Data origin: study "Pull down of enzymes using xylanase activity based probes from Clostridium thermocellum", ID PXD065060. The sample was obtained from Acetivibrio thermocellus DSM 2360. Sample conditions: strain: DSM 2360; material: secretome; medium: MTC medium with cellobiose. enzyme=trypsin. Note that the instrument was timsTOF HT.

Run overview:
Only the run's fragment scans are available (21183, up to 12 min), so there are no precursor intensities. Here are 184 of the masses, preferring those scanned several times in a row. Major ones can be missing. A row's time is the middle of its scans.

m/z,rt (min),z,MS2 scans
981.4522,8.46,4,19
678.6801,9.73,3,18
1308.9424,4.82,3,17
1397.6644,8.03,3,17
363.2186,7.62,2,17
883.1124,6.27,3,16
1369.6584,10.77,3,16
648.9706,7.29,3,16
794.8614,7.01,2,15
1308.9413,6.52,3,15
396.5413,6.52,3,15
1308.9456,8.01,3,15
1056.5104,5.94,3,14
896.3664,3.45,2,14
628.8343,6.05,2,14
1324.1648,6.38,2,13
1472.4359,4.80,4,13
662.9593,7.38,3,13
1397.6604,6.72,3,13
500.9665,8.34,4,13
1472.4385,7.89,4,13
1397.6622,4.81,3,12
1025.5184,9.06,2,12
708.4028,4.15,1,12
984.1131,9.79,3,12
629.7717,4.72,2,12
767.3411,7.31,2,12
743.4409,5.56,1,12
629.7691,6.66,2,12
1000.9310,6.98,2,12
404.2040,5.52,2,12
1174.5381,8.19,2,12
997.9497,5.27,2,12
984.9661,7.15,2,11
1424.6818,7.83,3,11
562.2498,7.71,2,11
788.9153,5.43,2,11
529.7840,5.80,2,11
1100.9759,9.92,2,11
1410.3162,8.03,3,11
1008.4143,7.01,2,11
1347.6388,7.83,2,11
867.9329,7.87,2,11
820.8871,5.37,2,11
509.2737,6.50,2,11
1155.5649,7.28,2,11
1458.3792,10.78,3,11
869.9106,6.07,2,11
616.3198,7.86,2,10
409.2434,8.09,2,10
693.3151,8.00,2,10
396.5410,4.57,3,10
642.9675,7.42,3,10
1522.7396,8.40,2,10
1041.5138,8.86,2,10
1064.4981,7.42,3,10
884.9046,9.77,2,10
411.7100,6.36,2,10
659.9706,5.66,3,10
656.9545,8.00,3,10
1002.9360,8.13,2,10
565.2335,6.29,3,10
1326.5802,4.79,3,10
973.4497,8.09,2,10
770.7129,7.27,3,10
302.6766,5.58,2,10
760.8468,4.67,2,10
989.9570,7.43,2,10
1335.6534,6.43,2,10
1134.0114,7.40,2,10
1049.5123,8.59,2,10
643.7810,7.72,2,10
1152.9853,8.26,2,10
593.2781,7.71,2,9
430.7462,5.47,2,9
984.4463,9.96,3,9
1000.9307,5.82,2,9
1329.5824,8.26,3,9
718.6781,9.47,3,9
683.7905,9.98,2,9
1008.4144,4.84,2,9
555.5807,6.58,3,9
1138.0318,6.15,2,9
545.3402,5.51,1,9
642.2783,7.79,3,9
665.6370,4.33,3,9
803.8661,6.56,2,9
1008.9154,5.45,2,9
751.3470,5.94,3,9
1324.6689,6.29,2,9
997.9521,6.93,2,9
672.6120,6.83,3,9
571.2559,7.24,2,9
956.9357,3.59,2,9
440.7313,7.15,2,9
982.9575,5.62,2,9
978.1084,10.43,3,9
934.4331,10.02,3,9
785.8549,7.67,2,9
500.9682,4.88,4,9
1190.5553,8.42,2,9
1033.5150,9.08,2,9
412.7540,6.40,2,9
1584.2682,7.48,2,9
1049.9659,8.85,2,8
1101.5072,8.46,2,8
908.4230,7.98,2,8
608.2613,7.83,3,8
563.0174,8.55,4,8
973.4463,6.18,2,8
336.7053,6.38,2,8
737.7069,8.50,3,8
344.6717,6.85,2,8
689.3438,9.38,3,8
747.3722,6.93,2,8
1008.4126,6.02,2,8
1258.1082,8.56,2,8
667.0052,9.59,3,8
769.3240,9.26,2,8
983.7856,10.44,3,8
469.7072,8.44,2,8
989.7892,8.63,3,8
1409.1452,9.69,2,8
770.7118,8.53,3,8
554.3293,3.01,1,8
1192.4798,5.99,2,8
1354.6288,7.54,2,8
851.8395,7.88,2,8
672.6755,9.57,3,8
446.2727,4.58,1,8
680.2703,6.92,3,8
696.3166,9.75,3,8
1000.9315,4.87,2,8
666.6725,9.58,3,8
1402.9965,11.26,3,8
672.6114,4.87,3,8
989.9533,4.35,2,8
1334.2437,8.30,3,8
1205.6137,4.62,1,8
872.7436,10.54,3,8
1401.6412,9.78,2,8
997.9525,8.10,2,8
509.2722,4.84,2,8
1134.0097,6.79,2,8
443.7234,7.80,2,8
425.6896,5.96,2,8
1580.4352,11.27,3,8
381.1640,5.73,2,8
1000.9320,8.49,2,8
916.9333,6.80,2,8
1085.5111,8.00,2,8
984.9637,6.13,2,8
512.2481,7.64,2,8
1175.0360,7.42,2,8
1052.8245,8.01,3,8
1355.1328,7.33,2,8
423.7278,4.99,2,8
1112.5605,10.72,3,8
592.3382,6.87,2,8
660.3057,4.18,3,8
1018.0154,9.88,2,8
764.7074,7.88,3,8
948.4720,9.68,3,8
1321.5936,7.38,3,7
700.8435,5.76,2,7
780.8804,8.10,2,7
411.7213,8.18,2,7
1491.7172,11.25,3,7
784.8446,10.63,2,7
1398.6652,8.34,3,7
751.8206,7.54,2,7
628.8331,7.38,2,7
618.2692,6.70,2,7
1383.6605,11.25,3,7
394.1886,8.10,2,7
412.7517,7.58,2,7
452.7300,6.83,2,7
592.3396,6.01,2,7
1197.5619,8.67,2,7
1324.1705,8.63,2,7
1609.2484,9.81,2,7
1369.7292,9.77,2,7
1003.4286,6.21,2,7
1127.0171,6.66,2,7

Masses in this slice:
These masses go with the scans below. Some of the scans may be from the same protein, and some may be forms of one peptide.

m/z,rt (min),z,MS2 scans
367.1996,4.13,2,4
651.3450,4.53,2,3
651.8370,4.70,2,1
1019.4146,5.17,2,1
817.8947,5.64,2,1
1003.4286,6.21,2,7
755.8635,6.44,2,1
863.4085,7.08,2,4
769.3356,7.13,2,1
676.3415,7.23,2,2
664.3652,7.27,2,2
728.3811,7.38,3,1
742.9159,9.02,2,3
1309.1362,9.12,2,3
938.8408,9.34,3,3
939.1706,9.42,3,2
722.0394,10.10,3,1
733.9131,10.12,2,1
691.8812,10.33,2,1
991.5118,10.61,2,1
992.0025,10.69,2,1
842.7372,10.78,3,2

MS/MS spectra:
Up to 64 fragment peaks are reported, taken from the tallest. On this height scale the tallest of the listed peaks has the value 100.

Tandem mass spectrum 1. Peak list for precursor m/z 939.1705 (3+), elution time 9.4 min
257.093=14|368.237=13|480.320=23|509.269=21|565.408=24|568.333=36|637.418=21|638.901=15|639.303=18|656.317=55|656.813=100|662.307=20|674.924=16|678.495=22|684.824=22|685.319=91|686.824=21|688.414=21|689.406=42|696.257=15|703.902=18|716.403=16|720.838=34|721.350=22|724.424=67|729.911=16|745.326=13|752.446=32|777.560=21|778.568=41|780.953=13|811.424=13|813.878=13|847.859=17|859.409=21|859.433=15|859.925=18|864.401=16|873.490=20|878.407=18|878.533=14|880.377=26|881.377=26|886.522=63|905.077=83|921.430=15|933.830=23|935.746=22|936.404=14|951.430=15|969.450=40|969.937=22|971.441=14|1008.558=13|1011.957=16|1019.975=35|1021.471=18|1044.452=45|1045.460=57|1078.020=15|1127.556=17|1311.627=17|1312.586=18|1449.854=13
Peptide call: IKPLIIVTPNTN(deam)AAGPGIADGYENFTK - 45% / IKPLIIVTPN(deam)TNAAGPGIADGYENFTK - 25% / IKPLIIVTPNTNAAGPGIADGYEN(deam)FTK - 5% / anything else - 25%
These differ only in where the modification sits.
Source protein: Endo-1,4-beta-xylanase Z (xynZ, P10478), if the peptide is right
Explained peaks (best match):
y(4)	509.27
b(5)	565.41
y(12) 2+	656.32
b(6)	678.50
y(13) 2+	684.82
b(14) 2+	724.42
b(7)	777.56
b(18) 2+	886.52
y(19) 2+	969.45
y(20) 2+	1019.98
y(9)	1044.45
y(9) 13C	1045.46
y(12)	1311.63

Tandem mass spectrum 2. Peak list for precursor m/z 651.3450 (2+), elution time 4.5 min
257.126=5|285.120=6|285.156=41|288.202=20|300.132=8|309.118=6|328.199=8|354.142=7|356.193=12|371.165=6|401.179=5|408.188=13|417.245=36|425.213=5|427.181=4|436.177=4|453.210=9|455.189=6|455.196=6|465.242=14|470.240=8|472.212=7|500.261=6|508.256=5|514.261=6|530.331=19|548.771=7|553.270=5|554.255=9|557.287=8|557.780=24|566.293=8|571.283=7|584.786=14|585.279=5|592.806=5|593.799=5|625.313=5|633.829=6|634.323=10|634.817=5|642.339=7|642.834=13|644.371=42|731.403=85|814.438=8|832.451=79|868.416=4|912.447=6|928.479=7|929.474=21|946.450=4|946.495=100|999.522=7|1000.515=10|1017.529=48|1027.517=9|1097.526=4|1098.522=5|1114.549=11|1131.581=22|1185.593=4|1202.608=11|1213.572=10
Peptide call: VANANTSNIELR - 99%
Source protein: Endo-1,4-beta-xylanase Z (xynZ, P10478)
Explained peaks:
internal ANA	257.13
b(3)	285.16
y(2)	288.20
internal NAN	300.13
a(4)	328.20
b(4)	356.19
internal ANAN	371.17
internal NANT	401.18
y(3)	417.25
b(5)-NH3	453.21
y(8)-NH3 2+	465.24
b(5)	470.24
y(9)-H2O 2+	500.26
y(4)	530.33
b(6)-H2O	553.27
b(6)-NH3	554.26
y(10)-H2O 2+	557.29
y(10)-NH3 2+	557.78
y(10) 2+	566.29
b(6)	571.28
y(11)-H2O 2+	592.81
prec-H2O 2+	642.34
prec-NH3 2+	642.83
y(5)	644.37
y(6)	731.40
y(7)-H2O	814.44
y(7)	832.45
b(9)-NH3	868.42
y(8)-H2O	928.48
y(8)-NH3	929.47
y(8)	946.50
y(9)-H2O	999.52
y(9)-NH3	1000.52
y(9)	1017.53
y(10)-NH3	1114.55
y(10)	1131.58
y(11)-NH3	1185.59
y(11)	1202.61

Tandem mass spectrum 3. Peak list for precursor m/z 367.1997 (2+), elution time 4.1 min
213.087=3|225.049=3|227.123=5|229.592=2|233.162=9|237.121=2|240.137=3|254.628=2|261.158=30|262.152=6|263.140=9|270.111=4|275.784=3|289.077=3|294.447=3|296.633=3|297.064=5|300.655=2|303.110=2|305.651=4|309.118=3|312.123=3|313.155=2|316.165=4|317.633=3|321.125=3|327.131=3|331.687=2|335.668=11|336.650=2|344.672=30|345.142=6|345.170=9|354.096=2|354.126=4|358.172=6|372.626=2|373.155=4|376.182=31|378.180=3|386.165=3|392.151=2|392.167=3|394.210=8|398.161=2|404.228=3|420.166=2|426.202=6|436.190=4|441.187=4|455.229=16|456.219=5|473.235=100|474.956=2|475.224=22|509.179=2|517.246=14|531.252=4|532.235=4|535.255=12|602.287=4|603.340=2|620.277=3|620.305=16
Peptide call: LFPDGGK - 95%
Source protein: Endo-1,4-beta-xylanase Z (xynZ, P10478)
Explained peaks:
internal PD	213.09
a(2)	233.16
y(5) 2+	237.12
b(2)	261.16
internal PDGG	327.13
y(4)-H2O	358.17
y(4)	376.18
b(4)-H2O	455.23
b(4)	473.24
y(6)-H2O	602.29
y(6)	620.31

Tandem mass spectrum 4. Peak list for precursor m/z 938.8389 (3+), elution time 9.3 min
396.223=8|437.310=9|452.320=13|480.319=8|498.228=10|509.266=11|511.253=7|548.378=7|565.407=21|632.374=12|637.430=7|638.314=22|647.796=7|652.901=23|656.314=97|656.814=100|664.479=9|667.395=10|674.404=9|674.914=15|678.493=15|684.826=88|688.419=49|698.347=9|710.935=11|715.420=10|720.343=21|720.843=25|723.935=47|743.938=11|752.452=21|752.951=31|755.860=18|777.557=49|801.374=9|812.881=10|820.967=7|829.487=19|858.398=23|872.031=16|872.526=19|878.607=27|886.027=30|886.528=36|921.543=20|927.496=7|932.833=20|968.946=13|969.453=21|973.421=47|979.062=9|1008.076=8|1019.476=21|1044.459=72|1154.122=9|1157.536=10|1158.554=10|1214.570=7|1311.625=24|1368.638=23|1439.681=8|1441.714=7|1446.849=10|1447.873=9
Peptide call: IKPLIIVTPNTNAAGPGIADGYENFTK - 99%
Source protein: Endo-1,4-beta-xylanase Z (xynZ, P10478)
Explained peaks:
internal PLII	437.31
b(4)	452.32
internal PNTNA	498.23
y(4)	509.27
internal PGIADG	511.25
b(5)-NH3	548.38
b(5)	565.41
internal PLIIVT	637.43
y(5)	638.31
y(12)-NH3 2+	647.80
b(12) 2+	652.90
y(12) 2+	656.31
y(12) 2+ 13C	656.81
b(6)	678.49
y(13) 2+	684.83
b(13) 2+	688.42
b(14)-NH3 2+	715.42
y(14) 2+	720.34
y(14) 2+ 13C	720.84
b(14) 2+	723.94
b(15)-NH3 2+	743.94
b(15) 2+	752.45
b(15) 2+ 13C	752.95
y(15) 2+	755.86
b(7)	777.56
y(6)	801.37
y(16) 2+	812.88
b(17)-NH3 2+	820.97
b(17) 2+	829.49
y(7)	858.40
b(8)	878.61
b(18) 2+	886.03
b(18) 2+ 13C	886.53
b(19) 2+	921.54
prec-H2O 3+	932.83
y(19) 2+	968.95
y(19) 2+ 13C	969.45
y(8)	973.42
b(20) 2+	979.06
y(20) 2+	1019.48
y(9)	1044.46
y(10)	1157.54
y(11)	1214.57
y(12)	1311.63
y(13)	1368.64
y(14)	1439.68
b(14)	1446.85

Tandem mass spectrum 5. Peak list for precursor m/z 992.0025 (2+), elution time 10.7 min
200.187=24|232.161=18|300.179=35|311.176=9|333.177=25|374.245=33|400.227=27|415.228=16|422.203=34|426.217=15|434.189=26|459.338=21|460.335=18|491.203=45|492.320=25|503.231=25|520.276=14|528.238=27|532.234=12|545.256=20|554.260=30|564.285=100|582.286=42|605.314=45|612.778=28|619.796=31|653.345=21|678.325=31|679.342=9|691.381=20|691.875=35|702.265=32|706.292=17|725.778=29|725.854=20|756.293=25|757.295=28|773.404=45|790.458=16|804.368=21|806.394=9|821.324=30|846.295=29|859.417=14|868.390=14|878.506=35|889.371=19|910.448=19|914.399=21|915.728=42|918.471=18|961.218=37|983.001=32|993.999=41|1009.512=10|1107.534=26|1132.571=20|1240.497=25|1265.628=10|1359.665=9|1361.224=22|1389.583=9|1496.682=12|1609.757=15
Peptide call: LLFIAC(cam)GTN(deam)DSLIGFGQR - 45% / anything else - 55%
Source protein: Endo-1,4-beta-xylanase Z (xynZ, P10478), if the peptide is right
Explained peaks:
b(3)	374.25
y(5)	564.29
y(7)	790.46
prec-H2O 2+	983.00
y(10)	1107.53
y(12)	1265.63
y(14)	1496.68
y(15)	1609.76

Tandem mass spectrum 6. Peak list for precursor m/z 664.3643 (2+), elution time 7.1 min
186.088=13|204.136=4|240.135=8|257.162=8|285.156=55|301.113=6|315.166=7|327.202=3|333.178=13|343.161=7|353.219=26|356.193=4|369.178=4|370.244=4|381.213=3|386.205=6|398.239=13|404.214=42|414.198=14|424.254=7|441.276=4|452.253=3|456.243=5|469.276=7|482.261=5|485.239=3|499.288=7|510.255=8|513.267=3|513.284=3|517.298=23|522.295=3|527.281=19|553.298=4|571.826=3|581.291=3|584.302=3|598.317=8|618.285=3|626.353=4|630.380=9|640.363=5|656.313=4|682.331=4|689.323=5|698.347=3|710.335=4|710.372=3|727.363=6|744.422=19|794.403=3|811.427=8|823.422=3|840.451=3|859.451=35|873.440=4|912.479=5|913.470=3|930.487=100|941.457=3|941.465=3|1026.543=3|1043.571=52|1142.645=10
Peptide call: ANVIADNLIAEGK - 99%
Source protein: Endo-1,4-beta-xylanase Z (xynZ, P10478)
Explained peaks:
b(2)	186.09
y(2)	204.14
a(3)	257.16
b(3)	285.16
internal ADN	301.11
y(3)-H2O	315.17
internal NVI	327.20
y(3)	333.18
internal DNL	343.16
a(4)	370.24
b(4)-NH3	381.21
y(4)-H2O	386.21
b(4)	398.24
y(4)	404.21
internal IADN	414.20
b(5)-NH3	452.25
internal DNLI	456.24
b(5)	469.28
y(5)-H2O	499.29
y(10)-H2O 2+	513.28
y(5)	517.30
y(10) 2+	522.30
y(11) 2+	571.83
b(6)	584.30
y(6)	630.38
b(7)	698.35
y(7)	744.42
b(8)-NH3	794.40
b(8)	811.43
y(8)	859.45
y(9)-H2O	912.48
y(9)-NH3	913.47
y(9)	930.49
y(10)-NH3	1026.54
y(10)	1043.57
y(11)	1142.65

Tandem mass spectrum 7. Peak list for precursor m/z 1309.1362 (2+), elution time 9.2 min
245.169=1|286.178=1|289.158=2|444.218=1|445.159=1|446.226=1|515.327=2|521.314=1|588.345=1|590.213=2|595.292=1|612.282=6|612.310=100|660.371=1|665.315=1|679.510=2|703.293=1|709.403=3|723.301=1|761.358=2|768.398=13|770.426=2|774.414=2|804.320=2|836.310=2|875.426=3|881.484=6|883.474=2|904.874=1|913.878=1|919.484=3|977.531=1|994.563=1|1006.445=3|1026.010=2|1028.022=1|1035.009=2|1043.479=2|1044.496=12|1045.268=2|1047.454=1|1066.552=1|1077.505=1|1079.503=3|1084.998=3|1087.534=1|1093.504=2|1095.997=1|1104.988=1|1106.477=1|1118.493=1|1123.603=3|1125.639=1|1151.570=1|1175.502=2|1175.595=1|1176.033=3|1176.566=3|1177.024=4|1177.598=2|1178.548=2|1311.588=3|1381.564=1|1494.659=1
Peptide call: IEAEDYDGINSSSIEIIGVPPEGGR - 90%
Source protein: Endo-1,4-beta-xylanase Z (xynZ, P10478)
Explained peaks:
a(3)	286.18
y(3)	289.16
internal EAED	445.16
y(6)-NH3	595.29
y(6)	612.31
b(6)-H2O	703.29
y(8)	768.40
y(9)	881.48
y(10)-NH3	977.53
y(10)	994.56
b(9)	1006.45
y(21)-NH3 2+	1079.50
y(11)	1123.60
b(13)	1381.56
b(14)	1494.66

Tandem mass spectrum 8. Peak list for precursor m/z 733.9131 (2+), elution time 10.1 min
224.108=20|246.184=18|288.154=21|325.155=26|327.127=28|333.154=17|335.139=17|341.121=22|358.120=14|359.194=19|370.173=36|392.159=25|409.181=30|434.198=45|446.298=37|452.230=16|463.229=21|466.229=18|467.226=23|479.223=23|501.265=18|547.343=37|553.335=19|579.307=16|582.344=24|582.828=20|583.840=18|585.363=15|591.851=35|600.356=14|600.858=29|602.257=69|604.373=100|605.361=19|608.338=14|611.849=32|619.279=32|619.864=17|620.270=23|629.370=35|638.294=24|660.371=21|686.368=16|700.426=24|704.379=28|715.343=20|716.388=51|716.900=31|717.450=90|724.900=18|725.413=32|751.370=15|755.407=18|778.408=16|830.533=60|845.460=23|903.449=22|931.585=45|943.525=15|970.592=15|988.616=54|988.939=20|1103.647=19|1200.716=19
Peptide call: LN(-nh3)GPNGTLIGTLSVK - 45% / LNGPN(-nh3)GTLIGTLSVK - 30% / anything else - 25%
These differ only in where the modification sits.
Source protein: Endo-1,4-beta-xylanase Z (xynZ, P10478), if the peptide is right
Explained peaks (best match):
y(2)	246.18
internal GTLS	359.19
internal PNGT	370.17
y(4)	446.30
b(5)	479.22
y(5)	547.34
y(12)-NH3 2+	591.85
y(12) 2+	600.36
y(6)	604.37
b(7)-H2O	619.28
y(13)-H2O 2+	619.86
b(7)-NH3	620.27
y(7)-NH3	700.43
y(7)	717.45
prec-H2O 2+	724.90
prec-NH3 2+	725.41
y(8)	830.53
b(9)-H2O	845.46
b(10)-NH3	903.45
y(9)	931.59
y(10)-H2O	970.59
y(10)	988.62

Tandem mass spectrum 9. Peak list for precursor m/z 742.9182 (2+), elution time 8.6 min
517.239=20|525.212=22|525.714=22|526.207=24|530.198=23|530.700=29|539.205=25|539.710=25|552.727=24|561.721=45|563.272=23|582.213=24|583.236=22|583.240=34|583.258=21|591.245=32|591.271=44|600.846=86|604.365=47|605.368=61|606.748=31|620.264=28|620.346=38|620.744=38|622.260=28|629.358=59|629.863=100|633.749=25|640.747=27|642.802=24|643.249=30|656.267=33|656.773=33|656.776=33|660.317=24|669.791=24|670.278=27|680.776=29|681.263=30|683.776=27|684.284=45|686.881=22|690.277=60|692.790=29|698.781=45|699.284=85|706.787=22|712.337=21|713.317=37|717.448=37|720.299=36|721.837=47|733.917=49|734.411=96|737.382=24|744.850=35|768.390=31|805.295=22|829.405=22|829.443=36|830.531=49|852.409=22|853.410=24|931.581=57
Peptide call: LNGPN(deam)GTLIGTLSVK - 75% / anything else - 25%
Source protein: Endo-1,4-beta-xylanase Z (xynZ, P10478), if the peptide is right
Explained peaks:
y(12) 2+	600.85
y(6)	604.37
y(13)-H2O 2+	620.35
y(13) 2+	629.36
y(7)	717.45
prec-H2O 2+	733.92
prec-NH3 2+	734.41
b(8)	768.39
y(8)	830.53
y(9)	931.58

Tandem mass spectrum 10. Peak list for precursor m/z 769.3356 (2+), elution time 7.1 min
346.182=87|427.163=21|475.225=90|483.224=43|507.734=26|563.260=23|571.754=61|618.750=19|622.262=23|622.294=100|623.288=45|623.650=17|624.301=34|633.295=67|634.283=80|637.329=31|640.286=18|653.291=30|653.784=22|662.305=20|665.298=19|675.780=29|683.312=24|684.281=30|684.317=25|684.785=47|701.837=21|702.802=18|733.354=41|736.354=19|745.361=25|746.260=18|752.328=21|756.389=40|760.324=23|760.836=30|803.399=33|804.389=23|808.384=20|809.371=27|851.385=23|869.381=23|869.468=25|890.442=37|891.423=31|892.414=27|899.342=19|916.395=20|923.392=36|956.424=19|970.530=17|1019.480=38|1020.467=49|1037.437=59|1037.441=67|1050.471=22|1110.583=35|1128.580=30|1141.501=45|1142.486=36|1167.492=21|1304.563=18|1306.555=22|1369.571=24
Peptide call: GIGGSENDWFEGGGR - 99%
Source protein: Endo-1,4-beta-xylanase Z (xynZ, P10478)
Explained peaks:
y(4)	346.18
y(5)	475.23
b(6)-H2O	483.22
y(11)-NH3 2+	618.75
y(6)	622.29
y(13)-NH3 2+	675.78
y(13) 2+	684.28
y(13) 2+ 13C	684.79
prec-H2O 2+	760.32
prec-NH3 2+	760.84
y(7)	808.38
b(9)-NH3	899.34
b(9)	916.40
y(8)	923.39
y(9)	1037.44
b(13)	1306.56

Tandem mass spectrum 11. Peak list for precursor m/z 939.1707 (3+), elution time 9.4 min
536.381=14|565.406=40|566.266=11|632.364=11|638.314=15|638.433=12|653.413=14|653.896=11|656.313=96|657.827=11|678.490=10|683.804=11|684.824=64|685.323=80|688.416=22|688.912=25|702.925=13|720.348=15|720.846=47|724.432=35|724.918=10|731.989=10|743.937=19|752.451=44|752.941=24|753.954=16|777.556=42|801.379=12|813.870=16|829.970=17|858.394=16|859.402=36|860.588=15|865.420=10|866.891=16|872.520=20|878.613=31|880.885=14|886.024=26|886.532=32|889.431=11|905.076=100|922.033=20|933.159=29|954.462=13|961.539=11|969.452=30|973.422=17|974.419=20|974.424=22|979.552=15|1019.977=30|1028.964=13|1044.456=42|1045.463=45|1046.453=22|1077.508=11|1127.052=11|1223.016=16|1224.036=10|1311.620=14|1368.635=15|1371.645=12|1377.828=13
Compared with scan 4, this peptide measures about 1.00 Da heavier. Shared peaks include scan 4's y(7), y(8), y(9), y(12), y(12) 2+, y(13), y(13) 2+ and y(14) 2+. Moved by the same mass, divided by the ion's charge: scan 4's b(13) 2+ to 688.91, b(14) 2+ to 724.43, b(15) 2+ to 752.94, b(17) 2+ to 829.97, b(18) 2+ to 886.53.
Peptide call: IKPLIIVTPNTN(deam)AAGPGIADGYENFTK - 55% / IKPLIIVTPN(deam)TNAAGPGIADGYENFTK - 40%
These differ only in where the modification sits.
Source protein: Endo-1,4-beta-xylanase Z (xynZ, P10478)
Explained peaks (best match):
internal PLIIV	536.38
b(5)	565.41
y(5)	638.31
y(12) 2+	656.31
b(6)	678.49
y(13) 2+	684.82
y(13) 2+ 13C	685.32
b(13) 2+	688.91
y(14) 2+	720.35
b(14) 2+	724.43
b(15)-H2O 2+	743.94
b(15) 2+	752.94
b(7)	777.56
y(6)	801.38
b(17) 2+	829.97
y(7)	858.39
b(8)-H2O	860.59
b(8)	878.61
b(18) 2+	886.53
b(19) 2+	922.03
prec-H2O 3+	933.16
y(19) 2+	969.45
y(8)	973.42
y(8) 13C	974.42
b(20) 2+	979.55
y(20) 2+	1019.98
y(9)	1044.46
y(9) 13C	1045.46
y(12)	1311.62
y(13)	1368.64

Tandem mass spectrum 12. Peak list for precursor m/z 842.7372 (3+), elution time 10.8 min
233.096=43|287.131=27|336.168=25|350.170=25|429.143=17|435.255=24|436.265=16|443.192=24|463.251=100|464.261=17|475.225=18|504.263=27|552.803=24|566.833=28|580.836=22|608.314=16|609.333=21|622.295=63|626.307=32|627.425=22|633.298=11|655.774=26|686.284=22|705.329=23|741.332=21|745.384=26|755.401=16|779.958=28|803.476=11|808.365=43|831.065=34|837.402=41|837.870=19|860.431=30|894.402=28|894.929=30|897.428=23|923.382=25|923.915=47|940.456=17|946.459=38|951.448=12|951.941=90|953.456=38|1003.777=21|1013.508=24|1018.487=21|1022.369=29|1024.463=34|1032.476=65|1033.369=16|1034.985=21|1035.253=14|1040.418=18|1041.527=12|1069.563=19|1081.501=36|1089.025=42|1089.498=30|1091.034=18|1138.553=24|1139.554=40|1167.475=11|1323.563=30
Relative to scan 10, the neutral mass is about 988.53 Da heavier. The peaks in common include scan 10's y(5), y(6), y(7) and y(8).
Peptide call: YSVLYLLHGIGGSENDWFEGGGR - 99%
Source protein: Endo-1,4-beta-xylanase Z (xynZ, P10478)
Explained peaks:
b(2)-H2O	233.10
b(3)	350.17
a(4)	435.26
b(4)	463.25
y(5)	475.23
b(5)-H2O	608.31
y(6)	622.30
b(5)	626.31
y(12) 2+	655.77
b(14) 2+	745.38
y(7)	808.37
y(16) 2+	837.87
y(17) 2+	894.40
y(8)	923.38
y(19) 2+	1032.48
y(20) 2+	1089.03
b(19) 2+	1091.03
y(21) 2+	1138.55

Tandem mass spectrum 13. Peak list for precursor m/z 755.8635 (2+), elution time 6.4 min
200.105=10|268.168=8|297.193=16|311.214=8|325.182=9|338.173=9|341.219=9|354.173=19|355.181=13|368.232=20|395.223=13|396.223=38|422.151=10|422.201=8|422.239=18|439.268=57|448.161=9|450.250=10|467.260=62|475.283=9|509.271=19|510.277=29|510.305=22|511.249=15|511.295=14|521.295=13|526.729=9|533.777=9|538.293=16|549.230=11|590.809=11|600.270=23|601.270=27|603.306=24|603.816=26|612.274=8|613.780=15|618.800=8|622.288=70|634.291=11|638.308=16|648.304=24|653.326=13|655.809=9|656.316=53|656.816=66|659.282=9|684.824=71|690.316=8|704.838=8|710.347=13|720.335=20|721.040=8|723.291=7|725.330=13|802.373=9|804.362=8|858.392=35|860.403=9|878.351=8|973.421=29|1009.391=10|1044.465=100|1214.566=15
Against scan 4, the neutral mass is about 1303.78 Da lighter. Recurring here: that scan's y(5), y(7), y(8), y(9), y(11), y(12) 2+, y(13) 2+ and y(14) 2+.
Peptide call: AAGPGIADGYENFTK - 99%
Source protein: Endo-1,4-beta-xylanase Z (xynZ, P10478)
Explained peaks:
b(3)	200.11
b(5)	354.17
y(3)	395.22
a(6)	439.27
b(6)	467.26
y(4)	509.27
a(7)	510.31
internal PGIADG	511.25
b(7)	538.29
y(5)	638.31
b(8)	653.33
y(12) 2+	656.32
y(12) 2+ 13C	656.82
y(13) 2+	684.82
b(9)	710.35
y(14) 2+	720.34
y(7)	858.39
y(8)	973.42
y(9)	1044.47
y(11)	1214.57

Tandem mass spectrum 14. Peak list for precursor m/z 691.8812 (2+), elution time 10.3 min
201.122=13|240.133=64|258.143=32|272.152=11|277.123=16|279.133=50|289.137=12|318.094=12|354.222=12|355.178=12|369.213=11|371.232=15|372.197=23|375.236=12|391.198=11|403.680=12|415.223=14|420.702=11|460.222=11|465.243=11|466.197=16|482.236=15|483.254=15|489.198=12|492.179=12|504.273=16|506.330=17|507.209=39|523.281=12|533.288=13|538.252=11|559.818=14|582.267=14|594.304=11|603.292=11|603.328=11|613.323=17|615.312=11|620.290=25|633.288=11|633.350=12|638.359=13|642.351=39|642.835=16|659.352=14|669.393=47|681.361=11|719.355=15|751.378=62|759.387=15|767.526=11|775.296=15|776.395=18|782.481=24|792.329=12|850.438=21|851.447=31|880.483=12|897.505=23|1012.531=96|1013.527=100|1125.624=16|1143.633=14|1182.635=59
Peptide call: VTGIN(deam)DLYLVFK - 99%
Source protein: Endo-1,4-beta-xylanase Z (xynZ, P10478)
Explained peaks:
b(2)	201.12
b(3)-H2O	240.13
b(3)	258.14
b(4)	371.23
y(3)-H2O	375.24
y(4)	506.33
internal N(deam)DLY	507.21
y(11)-H2O 2+	633.35
y(11) 2+	642.35
y(5)	669.39
y(6)	782.48
y(7)-NH3	880.48
y(7)	897.51
y(8)	1012.53
y(8) 13C	1013.53
y(9)	1125.62
y(10)	1182.64

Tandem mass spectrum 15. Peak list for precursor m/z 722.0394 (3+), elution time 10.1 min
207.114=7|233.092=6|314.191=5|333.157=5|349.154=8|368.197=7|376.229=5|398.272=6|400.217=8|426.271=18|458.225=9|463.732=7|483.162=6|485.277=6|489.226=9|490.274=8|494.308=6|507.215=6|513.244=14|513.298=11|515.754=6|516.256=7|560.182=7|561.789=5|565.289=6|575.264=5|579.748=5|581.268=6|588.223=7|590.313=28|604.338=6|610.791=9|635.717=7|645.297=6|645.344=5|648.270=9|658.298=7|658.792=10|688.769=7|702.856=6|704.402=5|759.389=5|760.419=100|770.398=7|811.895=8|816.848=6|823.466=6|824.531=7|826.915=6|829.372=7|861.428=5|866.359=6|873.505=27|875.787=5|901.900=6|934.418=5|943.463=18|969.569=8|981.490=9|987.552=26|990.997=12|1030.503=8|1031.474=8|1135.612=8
Peptide call: AIAGLSMGGGQSFNIGLTNLDK - 90%
Source protein: Endo-1,4-beta-xylanase Z (xynZ, P10478)
Explained peaks:
b(5)	426.27
y(9)-H2O 2+	485.28
b(6)	513.30
y(5)	590.31
y(7)	760.42
y(8)	873.51
b(11)	943.46
y(20)-H2O 2+	981.49
y(9)	987.55
b(12)	1030.50

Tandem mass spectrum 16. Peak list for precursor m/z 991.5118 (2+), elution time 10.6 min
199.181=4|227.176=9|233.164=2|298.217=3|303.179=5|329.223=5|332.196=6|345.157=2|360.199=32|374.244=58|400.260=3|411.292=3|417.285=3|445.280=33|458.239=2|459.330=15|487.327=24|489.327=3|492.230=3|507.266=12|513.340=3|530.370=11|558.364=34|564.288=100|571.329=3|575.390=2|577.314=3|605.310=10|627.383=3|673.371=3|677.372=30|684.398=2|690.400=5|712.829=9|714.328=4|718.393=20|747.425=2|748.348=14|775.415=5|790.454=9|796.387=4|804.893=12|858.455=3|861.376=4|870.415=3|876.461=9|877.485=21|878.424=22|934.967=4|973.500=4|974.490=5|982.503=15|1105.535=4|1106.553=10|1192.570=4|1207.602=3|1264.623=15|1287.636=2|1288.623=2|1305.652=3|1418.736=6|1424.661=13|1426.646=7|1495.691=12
Peptide call: LLFIAC(cam)GTNDSLIGFGQR - 99%
Source protein: Endo-1,4-beta-xylanase Z (xynZ, P10478)
Explained peaks:
a(2)	199.18
b(2)	227.18
y(2)	303.18
internal FIA	332.20
internal IAC(cam)	345.16
y(3)	360.20
b(3)	374.24
internal LFIA	445.28
a(4)	459.33
b(4)	487.33
internal FIAC(cam)	492.23
y(4)	507.27
a(5)	530.37
b(5)	558.36
y(5)	564.29
y(6)	677.37
a(6)	690.40
y(13) 2+	712.83
b(6)	718.39
a(7)	747.43
y(14) 2+	748.35
b(7)	775.42
y(7)	790.45
y(15)-NH3 2+	796.39
y(15) 2+	804.89
b(8)-H2O	858.46
b(8)	876.46
y(8)	877.49
y(16) 2+	878.42
y(17) 2+	934.97
prec-H2O 2+	982.50
b(10)	1105.54
y(10)	1106.55
b(11)	1192.57
y(11)	1207.60
y(12)	1264.62
b(12)-H2O	1287.64
b(12)-NH3	1288.62
b(12)	1305.65
b(13)	1418.74
y(13)	1424.66
y(14)	1495.69

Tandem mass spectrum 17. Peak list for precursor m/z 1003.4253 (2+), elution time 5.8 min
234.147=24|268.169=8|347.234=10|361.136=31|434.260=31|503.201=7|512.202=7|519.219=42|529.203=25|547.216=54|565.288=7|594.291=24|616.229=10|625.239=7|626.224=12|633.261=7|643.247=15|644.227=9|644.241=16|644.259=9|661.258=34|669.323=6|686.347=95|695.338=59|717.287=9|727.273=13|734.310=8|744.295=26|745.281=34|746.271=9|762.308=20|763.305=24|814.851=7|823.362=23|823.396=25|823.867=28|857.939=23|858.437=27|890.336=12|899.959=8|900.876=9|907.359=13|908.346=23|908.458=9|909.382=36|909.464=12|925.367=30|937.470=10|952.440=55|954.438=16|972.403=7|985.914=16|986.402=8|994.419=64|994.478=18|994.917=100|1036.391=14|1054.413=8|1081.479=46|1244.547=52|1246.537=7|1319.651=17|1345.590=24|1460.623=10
Peptide call: STGDWNTYEEQTC(cam)SISK - 99%
Source protein: Endo-1,4-beta-xylanase Z (xynZ, P10478)
Explained peaks:
y(2)	234.15
y(3)	347.23
b(4)	361.14
y(4)	434.26
a(5)	519.22
b(5)-H2O	529.20
b(5)	547.22
y(5)	594.29
a(6)	633.26
b(6)-H2O	643.25
b(6)-NH3	644.23
b(6)	661.26
y(6)	695.34
a(7)	734.31
b(7)-H2O	744.30
b(7)-NH3	745.28
b(7)	762.31
y(13)-NH3 2+	814.85
y(13) 2+	823.36
y(7)	823.40
y(13) 2+ 13C	823.87
y(15)-NH3 2+	900.88
b(8)-H2O	907.36
b(8)-NH3	908.35
y(15) 2+	909.38
b(8)	925.37
y(8)	952.44
prec-H2O 2+	994.42
prec-NH3 2+	994.92
b(9)-H2O	1036.39
b(9)	1054.41
y(9)	1081.48
y(10)	1244.55
y(11)	1345.59

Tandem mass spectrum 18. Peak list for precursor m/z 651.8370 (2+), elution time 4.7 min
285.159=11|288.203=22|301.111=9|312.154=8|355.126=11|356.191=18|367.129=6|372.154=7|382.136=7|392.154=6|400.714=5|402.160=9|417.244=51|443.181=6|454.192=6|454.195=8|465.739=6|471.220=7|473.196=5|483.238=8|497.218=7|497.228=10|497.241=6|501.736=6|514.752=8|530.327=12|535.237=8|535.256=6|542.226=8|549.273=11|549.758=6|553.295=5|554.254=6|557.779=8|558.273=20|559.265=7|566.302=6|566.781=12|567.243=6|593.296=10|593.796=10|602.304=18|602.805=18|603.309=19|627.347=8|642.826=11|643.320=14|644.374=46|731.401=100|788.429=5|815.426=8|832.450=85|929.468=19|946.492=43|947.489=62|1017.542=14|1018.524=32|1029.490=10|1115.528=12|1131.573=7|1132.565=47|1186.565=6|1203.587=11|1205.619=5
Relative to scan 2, this peptide measures about 0.98 Da heavier. Shared peaks include that scan's b(3), b(4), y(2), y(3), y(4), y(5), y(6) and y(7). Shifted by that mass, divided by the ion's charge: scan 2's b(5) to 471.22, y(8) to 947.49, y(9) to 1018.52, y(10) to 1132.57, y(10) 2+ to 566.78.
Peptide call: VANAN(deam)TSNIELR - 90% / VAN(deam)ANTSNIELR - 5%
These differ only in where the modification sits.
Source protein: Endo-1,4-beta-xylanase Z (xynZ, P10478)
Explained peaks (best match):
b(3)	285.16
y(2)	288.20
b(4)	356.19
internal ANAN(deam)	372.15
internal NAN(deam)T	402.16
y(3)	417.24
b(5)-NH3	454.19
y(8)-NH3 2+	465.74
b(5)	471.22
y(4)	530.33
b(6)-H2O	554.25
y(10)-H2O 2+	557.78
y(10)-NH3 2+	558.27
y(10) 2+	566.78
y(11)-H2O 2+	593.30
y(11)-NH3 2+	593.80
y(11) 2+	602.30
y(11) 2+ 13C	602.81
y(11) 2+ 13C2	603.31
y(5)-NH3	627.35
prec-H2O 2+	642.83
prec-NH3 2+	643.32
y(5)	644.37
y(6)	731.40
y(7)-NH3	815.43
y(7)	832.45
y(8)-H2O	929.47
y(8)	947.49
y(9)	1018.52
y(10)-NH3	1115.53
y(10)	1132.57
y(11)-NH3	1186.57
y(11)	1203.59

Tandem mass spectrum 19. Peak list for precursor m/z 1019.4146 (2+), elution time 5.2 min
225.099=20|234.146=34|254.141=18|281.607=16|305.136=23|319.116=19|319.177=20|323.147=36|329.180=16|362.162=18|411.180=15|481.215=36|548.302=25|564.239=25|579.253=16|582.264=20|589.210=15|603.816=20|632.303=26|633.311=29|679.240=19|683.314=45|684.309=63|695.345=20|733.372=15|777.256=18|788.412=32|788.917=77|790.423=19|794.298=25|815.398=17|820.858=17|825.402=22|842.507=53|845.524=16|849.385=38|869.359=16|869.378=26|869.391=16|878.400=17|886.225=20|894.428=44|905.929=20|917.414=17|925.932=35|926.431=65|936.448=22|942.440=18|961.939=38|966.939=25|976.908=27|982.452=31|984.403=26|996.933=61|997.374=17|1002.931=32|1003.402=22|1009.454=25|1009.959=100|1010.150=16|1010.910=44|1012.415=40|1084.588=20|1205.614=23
Peptide call: STGDW(diox)NTYEEQTC(cam)SISK - 30% / anything else - 70%
Source protein: Endo-1,4-beta-xylanase Z (xynZ, P10478), if the peptide is right
Explained peaks:
y(2)	234.15
y(6)	695.35
b(7)-NH3	777.26
b(7)	794.30
prec-NH3 2+	1010.91

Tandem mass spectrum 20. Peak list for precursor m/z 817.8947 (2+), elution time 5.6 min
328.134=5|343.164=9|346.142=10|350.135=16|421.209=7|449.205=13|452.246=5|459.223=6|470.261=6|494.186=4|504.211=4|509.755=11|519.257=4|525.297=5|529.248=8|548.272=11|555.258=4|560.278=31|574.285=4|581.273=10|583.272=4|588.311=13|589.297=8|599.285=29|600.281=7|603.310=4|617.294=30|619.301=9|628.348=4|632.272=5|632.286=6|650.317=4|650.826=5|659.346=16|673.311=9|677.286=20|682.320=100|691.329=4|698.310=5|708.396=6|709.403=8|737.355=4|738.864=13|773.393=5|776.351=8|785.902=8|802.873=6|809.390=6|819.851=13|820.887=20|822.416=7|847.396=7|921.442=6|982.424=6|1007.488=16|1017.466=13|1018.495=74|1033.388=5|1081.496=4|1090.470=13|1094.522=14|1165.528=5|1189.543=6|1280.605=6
Peptide call: ASLPTM(ox)PPSGYDQVR - 90%
Source protein: Endo-1,4-beta-xylanase Z (xynZ, P10478)
Explained peaks:
internal PTM(ox)-H2O	328.13
internal DQV	343.16
internal PTM(ox)	346.14
b(5)-H2O	452.25
b(5)	470.26
y(9) 2+	509.76
y(10) 2+	583.27
b(6)-H2O	599.29
b(6)	617.29
y(12)-CH4SO 2+	650.32
y(12)-H2O 2+	673.31
y(12) 2+	682.32
y(6)	737.36
y(13) 2+	738.86
prec-CH4SO 2+	785.90
prec-NH3 2+	809.39
y(8)	921.44
y(9)	1018.50
y(10)	1165.53

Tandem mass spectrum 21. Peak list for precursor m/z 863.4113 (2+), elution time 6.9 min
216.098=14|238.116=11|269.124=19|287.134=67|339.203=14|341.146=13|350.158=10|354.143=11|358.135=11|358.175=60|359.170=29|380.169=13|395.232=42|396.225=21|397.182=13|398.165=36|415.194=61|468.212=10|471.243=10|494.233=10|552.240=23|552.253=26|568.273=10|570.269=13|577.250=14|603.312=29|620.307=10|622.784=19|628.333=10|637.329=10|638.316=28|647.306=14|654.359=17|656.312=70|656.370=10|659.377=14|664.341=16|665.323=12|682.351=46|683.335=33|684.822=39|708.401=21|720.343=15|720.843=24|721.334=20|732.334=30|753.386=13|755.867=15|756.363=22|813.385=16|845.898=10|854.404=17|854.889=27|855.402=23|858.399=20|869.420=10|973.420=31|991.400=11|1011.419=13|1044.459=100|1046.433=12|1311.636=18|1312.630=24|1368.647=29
Compared with scan 13, this peptide measures about 215.10 Da heavier. Recurring here: that scan's y(3), y(5), y(7), y(8), y(9), y(12) 2+, y(13) 2+ and y(14) 2+. Shifted by that mass: that scan's b(3) to 415.19 (b(5) here), b(6) to 682.35 (b(8) here), b(7) to 753.39 (b(9) here).
Peptide call: TNAAGPGIADGYENFTK - 99%
Source protein: Endo-1,4-beta-xylanase Z (xynZ, P10478)
Explained peaks:
b(2)	216.10
b(3)-H2O	269.12
b(3)	287.13
internal PGIA	339.20
b(4)-NH3	341.15
b(4)	358.18
y(3)	395.23
b(5)-H2O	397.18
b(5)-NH3	398.17
b(5)	415.19
b(6)-H2O	494.23
b(7)-NH3	552.24
y(10)-H2O 2+	570.27
y(5)-H2O	620.31
y(5)	638.32
y(12)-H2O 2+	647.31
a(8)	654.36
y(12) 2+	656.31
b(8)-H2O	664.34
b(8)-NH3	665.32
b(8)	682.35
y(13) 2+	684.82
y(14) 2+	720.34
y(14) 2+ 13C	720.84
b(9)	753.39
y(15) 2+	755.87
y(15) 2+ 13C	756.36
prec-H2O 2+	854.40
prec-NH3 2+	854.89
y(7)	858.40
y(8)	973.42
y(9)	1044.46
y(12)	1311.64
y(12) 13C	1312.63
y(13)	1368.65

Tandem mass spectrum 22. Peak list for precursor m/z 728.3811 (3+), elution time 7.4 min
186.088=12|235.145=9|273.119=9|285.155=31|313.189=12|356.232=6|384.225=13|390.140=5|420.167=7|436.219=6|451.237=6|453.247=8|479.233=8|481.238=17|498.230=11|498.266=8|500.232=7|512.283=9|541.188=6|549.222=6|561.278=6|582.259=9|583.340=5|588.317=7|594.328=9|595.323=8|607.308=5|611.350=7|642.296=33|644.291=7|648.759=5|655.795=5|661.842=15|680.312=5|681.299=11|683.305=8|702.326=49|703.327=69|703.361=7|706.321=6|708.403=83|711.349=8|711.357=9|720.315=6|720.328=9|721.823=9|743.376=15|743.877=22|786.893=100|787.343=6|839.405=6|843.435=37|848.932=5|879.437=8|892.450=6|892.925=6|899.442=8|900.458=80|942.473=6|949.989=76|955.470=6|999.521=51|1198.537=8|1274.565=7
Peptide call: GQVVNISYFSTATNSTR(me)PAR - 30% / anything else - 70%
Source protein: Endo-1,4-beta-xylanase Z (xynZ, P10478), if the peptide is right
Explained peaks:
b(2)	186.09
b(3)	285.16
internal VVN	313.19
a(4)	356.23
b(4)	384.23
b(5)-NH3	481.24
b(5)	498.27
y(11) 2+	588.32
b(6)-NH3	594.33
b(6)	611.35
y(12) 2+	661.84
y(13) 2+	743.38
y(13) 2+ 13C	743.88
y(14) 2+	786.89
y(15) 2+	843.44
y(16) 2+	900.46
y(17) 2+	949.99
y(18) 2+	999.52

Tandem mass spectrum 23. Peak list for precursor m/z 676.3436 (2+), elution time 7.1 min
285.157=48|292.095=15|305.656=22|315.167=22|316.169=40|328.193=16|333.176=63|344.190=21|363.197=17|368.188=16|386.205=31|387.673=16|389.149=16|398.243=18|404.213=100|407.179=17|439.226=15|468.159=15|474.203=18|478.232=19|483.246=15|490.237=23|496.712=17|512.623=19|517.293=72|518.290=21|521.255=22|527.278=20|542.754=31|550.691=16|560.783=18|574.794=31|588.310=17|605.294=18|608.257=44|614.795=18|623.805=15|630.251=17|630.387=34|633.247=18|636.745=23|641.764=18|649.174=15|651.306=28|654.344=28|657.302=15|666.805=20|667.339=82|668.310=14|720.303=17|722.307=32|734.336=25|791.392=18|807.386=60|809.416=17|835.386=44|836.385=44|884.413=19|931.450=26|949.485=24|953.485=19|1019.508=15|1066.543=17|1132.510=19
Compared with scan 6, this peptide measures about 23.96 Da heavier. The peaks in common include scan 6's b(3), b(4), y(3), y(4), y(5) and y(6). Shifted by that mass: that scan's b(6) to 608.26, b(7) to 722.31, b(8) to 835.39.
Peptide call: ANVIADNLIAEGK with an aluminium ion in place of three protons (+23.958 Da); the site is not settled - 90%
Source protein: Endo-1,4-beta-xylanase Z (xynZ, P10478)
Explained peaks:
b(3)	285.16
y(3)-H2O	315.17
y(3)	333.18
y(4)-H2O	386.21
b(4)	398.24
y(4)	404.21
y(5)	517.29
y(11)-H2O 2+	574.79
b(6)	608.26
y(6)	630.39
prec-H2O 2+	667.34
b(7)	722.31
b(8)	835.39
b(8) 13C	836.39
b(9)-NH3	931.45
b(10)	1019.51

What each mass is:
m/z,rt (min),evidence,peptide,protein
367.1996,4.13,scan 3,LFPDGGK,xynZ
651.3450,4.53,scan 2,VANANTSNIELR,xynZ
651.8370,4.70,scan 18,VANAN(deam)TSNIELR (site uncertain),xynZ
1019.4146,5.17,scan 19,STGDW(diox)NTYEEQTC(cam)SISK (only a guess),"xynZ, if the peptide is right"
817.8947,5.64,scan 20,ASLPTM(ox)PPSGYDQVR,xynZ
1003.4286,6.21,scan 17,STGDWNTYEEQTC(cam)SISK,xynZ
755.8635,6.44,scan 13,AAGPGIADGYENFTK,xynZ
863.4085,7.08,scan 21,TNAAGPGIADGYENFTK,xynZ
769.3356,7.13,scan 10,GIGGSENDWFEGGGR,xynZ
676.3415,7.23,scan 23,"ANVIADNLIAEGK and an aluminium ion in place of three protons (+23.958 Da), position not fixed by the fragments",xynZ
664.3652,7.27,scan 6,ANVIADNLIAEGK,xynZ
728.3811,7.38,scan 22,GQVVNISYFSTATNSTR(me)PAR (only a guess),"xynZ, if the peptide is right"
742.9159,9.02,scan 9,LNGPN(deam)GTLIGTLSVK (uncertain),"xynZ, if the peptide is right"
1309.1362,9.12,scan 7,IEAEDYDGINSSSIEIIGVPPEGGR,xynZ
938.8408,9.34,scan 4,IKPLIIVTPNTNAAGPGIADGYENFTK,xynZ
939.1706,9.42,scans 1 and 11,IKPLIIVTPNTN(deam)AAGPGIADGYENFTK (site uncertain),xynZ
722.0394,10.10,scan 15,AIAGLSMGGGQSFNIGLTNLDK,xynZ
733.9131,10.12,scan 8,LN(-nh3)GPNGTLIGTLSVK (only a guess),"xynZ, if the peptide is right"
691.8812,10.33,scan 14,VTGIN(deam)DLYLVFK,xynZ
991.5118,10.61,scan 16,LLFIAC(cam)GTNDSLIGFGQR,xynZ
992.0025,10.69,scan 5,LLFIAC(cam)GTN(deam)DSLIGFGQR (only a guess),"xynZ, if the peptide is right"
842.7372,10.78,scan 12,YSVLYLLHGIGGSENDWFEGGGR,xynZ

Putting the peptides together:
- Scans 2, 3, 4, 6, 7, 10, 11, 12, 13, 14, 15, 16, 17, 18, 20, 21 and 23: 14 peptides of Endo-1,4-beta-xylanase Z (xynZ, P10478). These scans cover residues 29-43, 81-143, 167-188, 207-213, 221-238, 301-325, 354-365 and 381-409 of its 837 residues. Scans 1, 5, 8, 9, 19 and 22 may belong here too.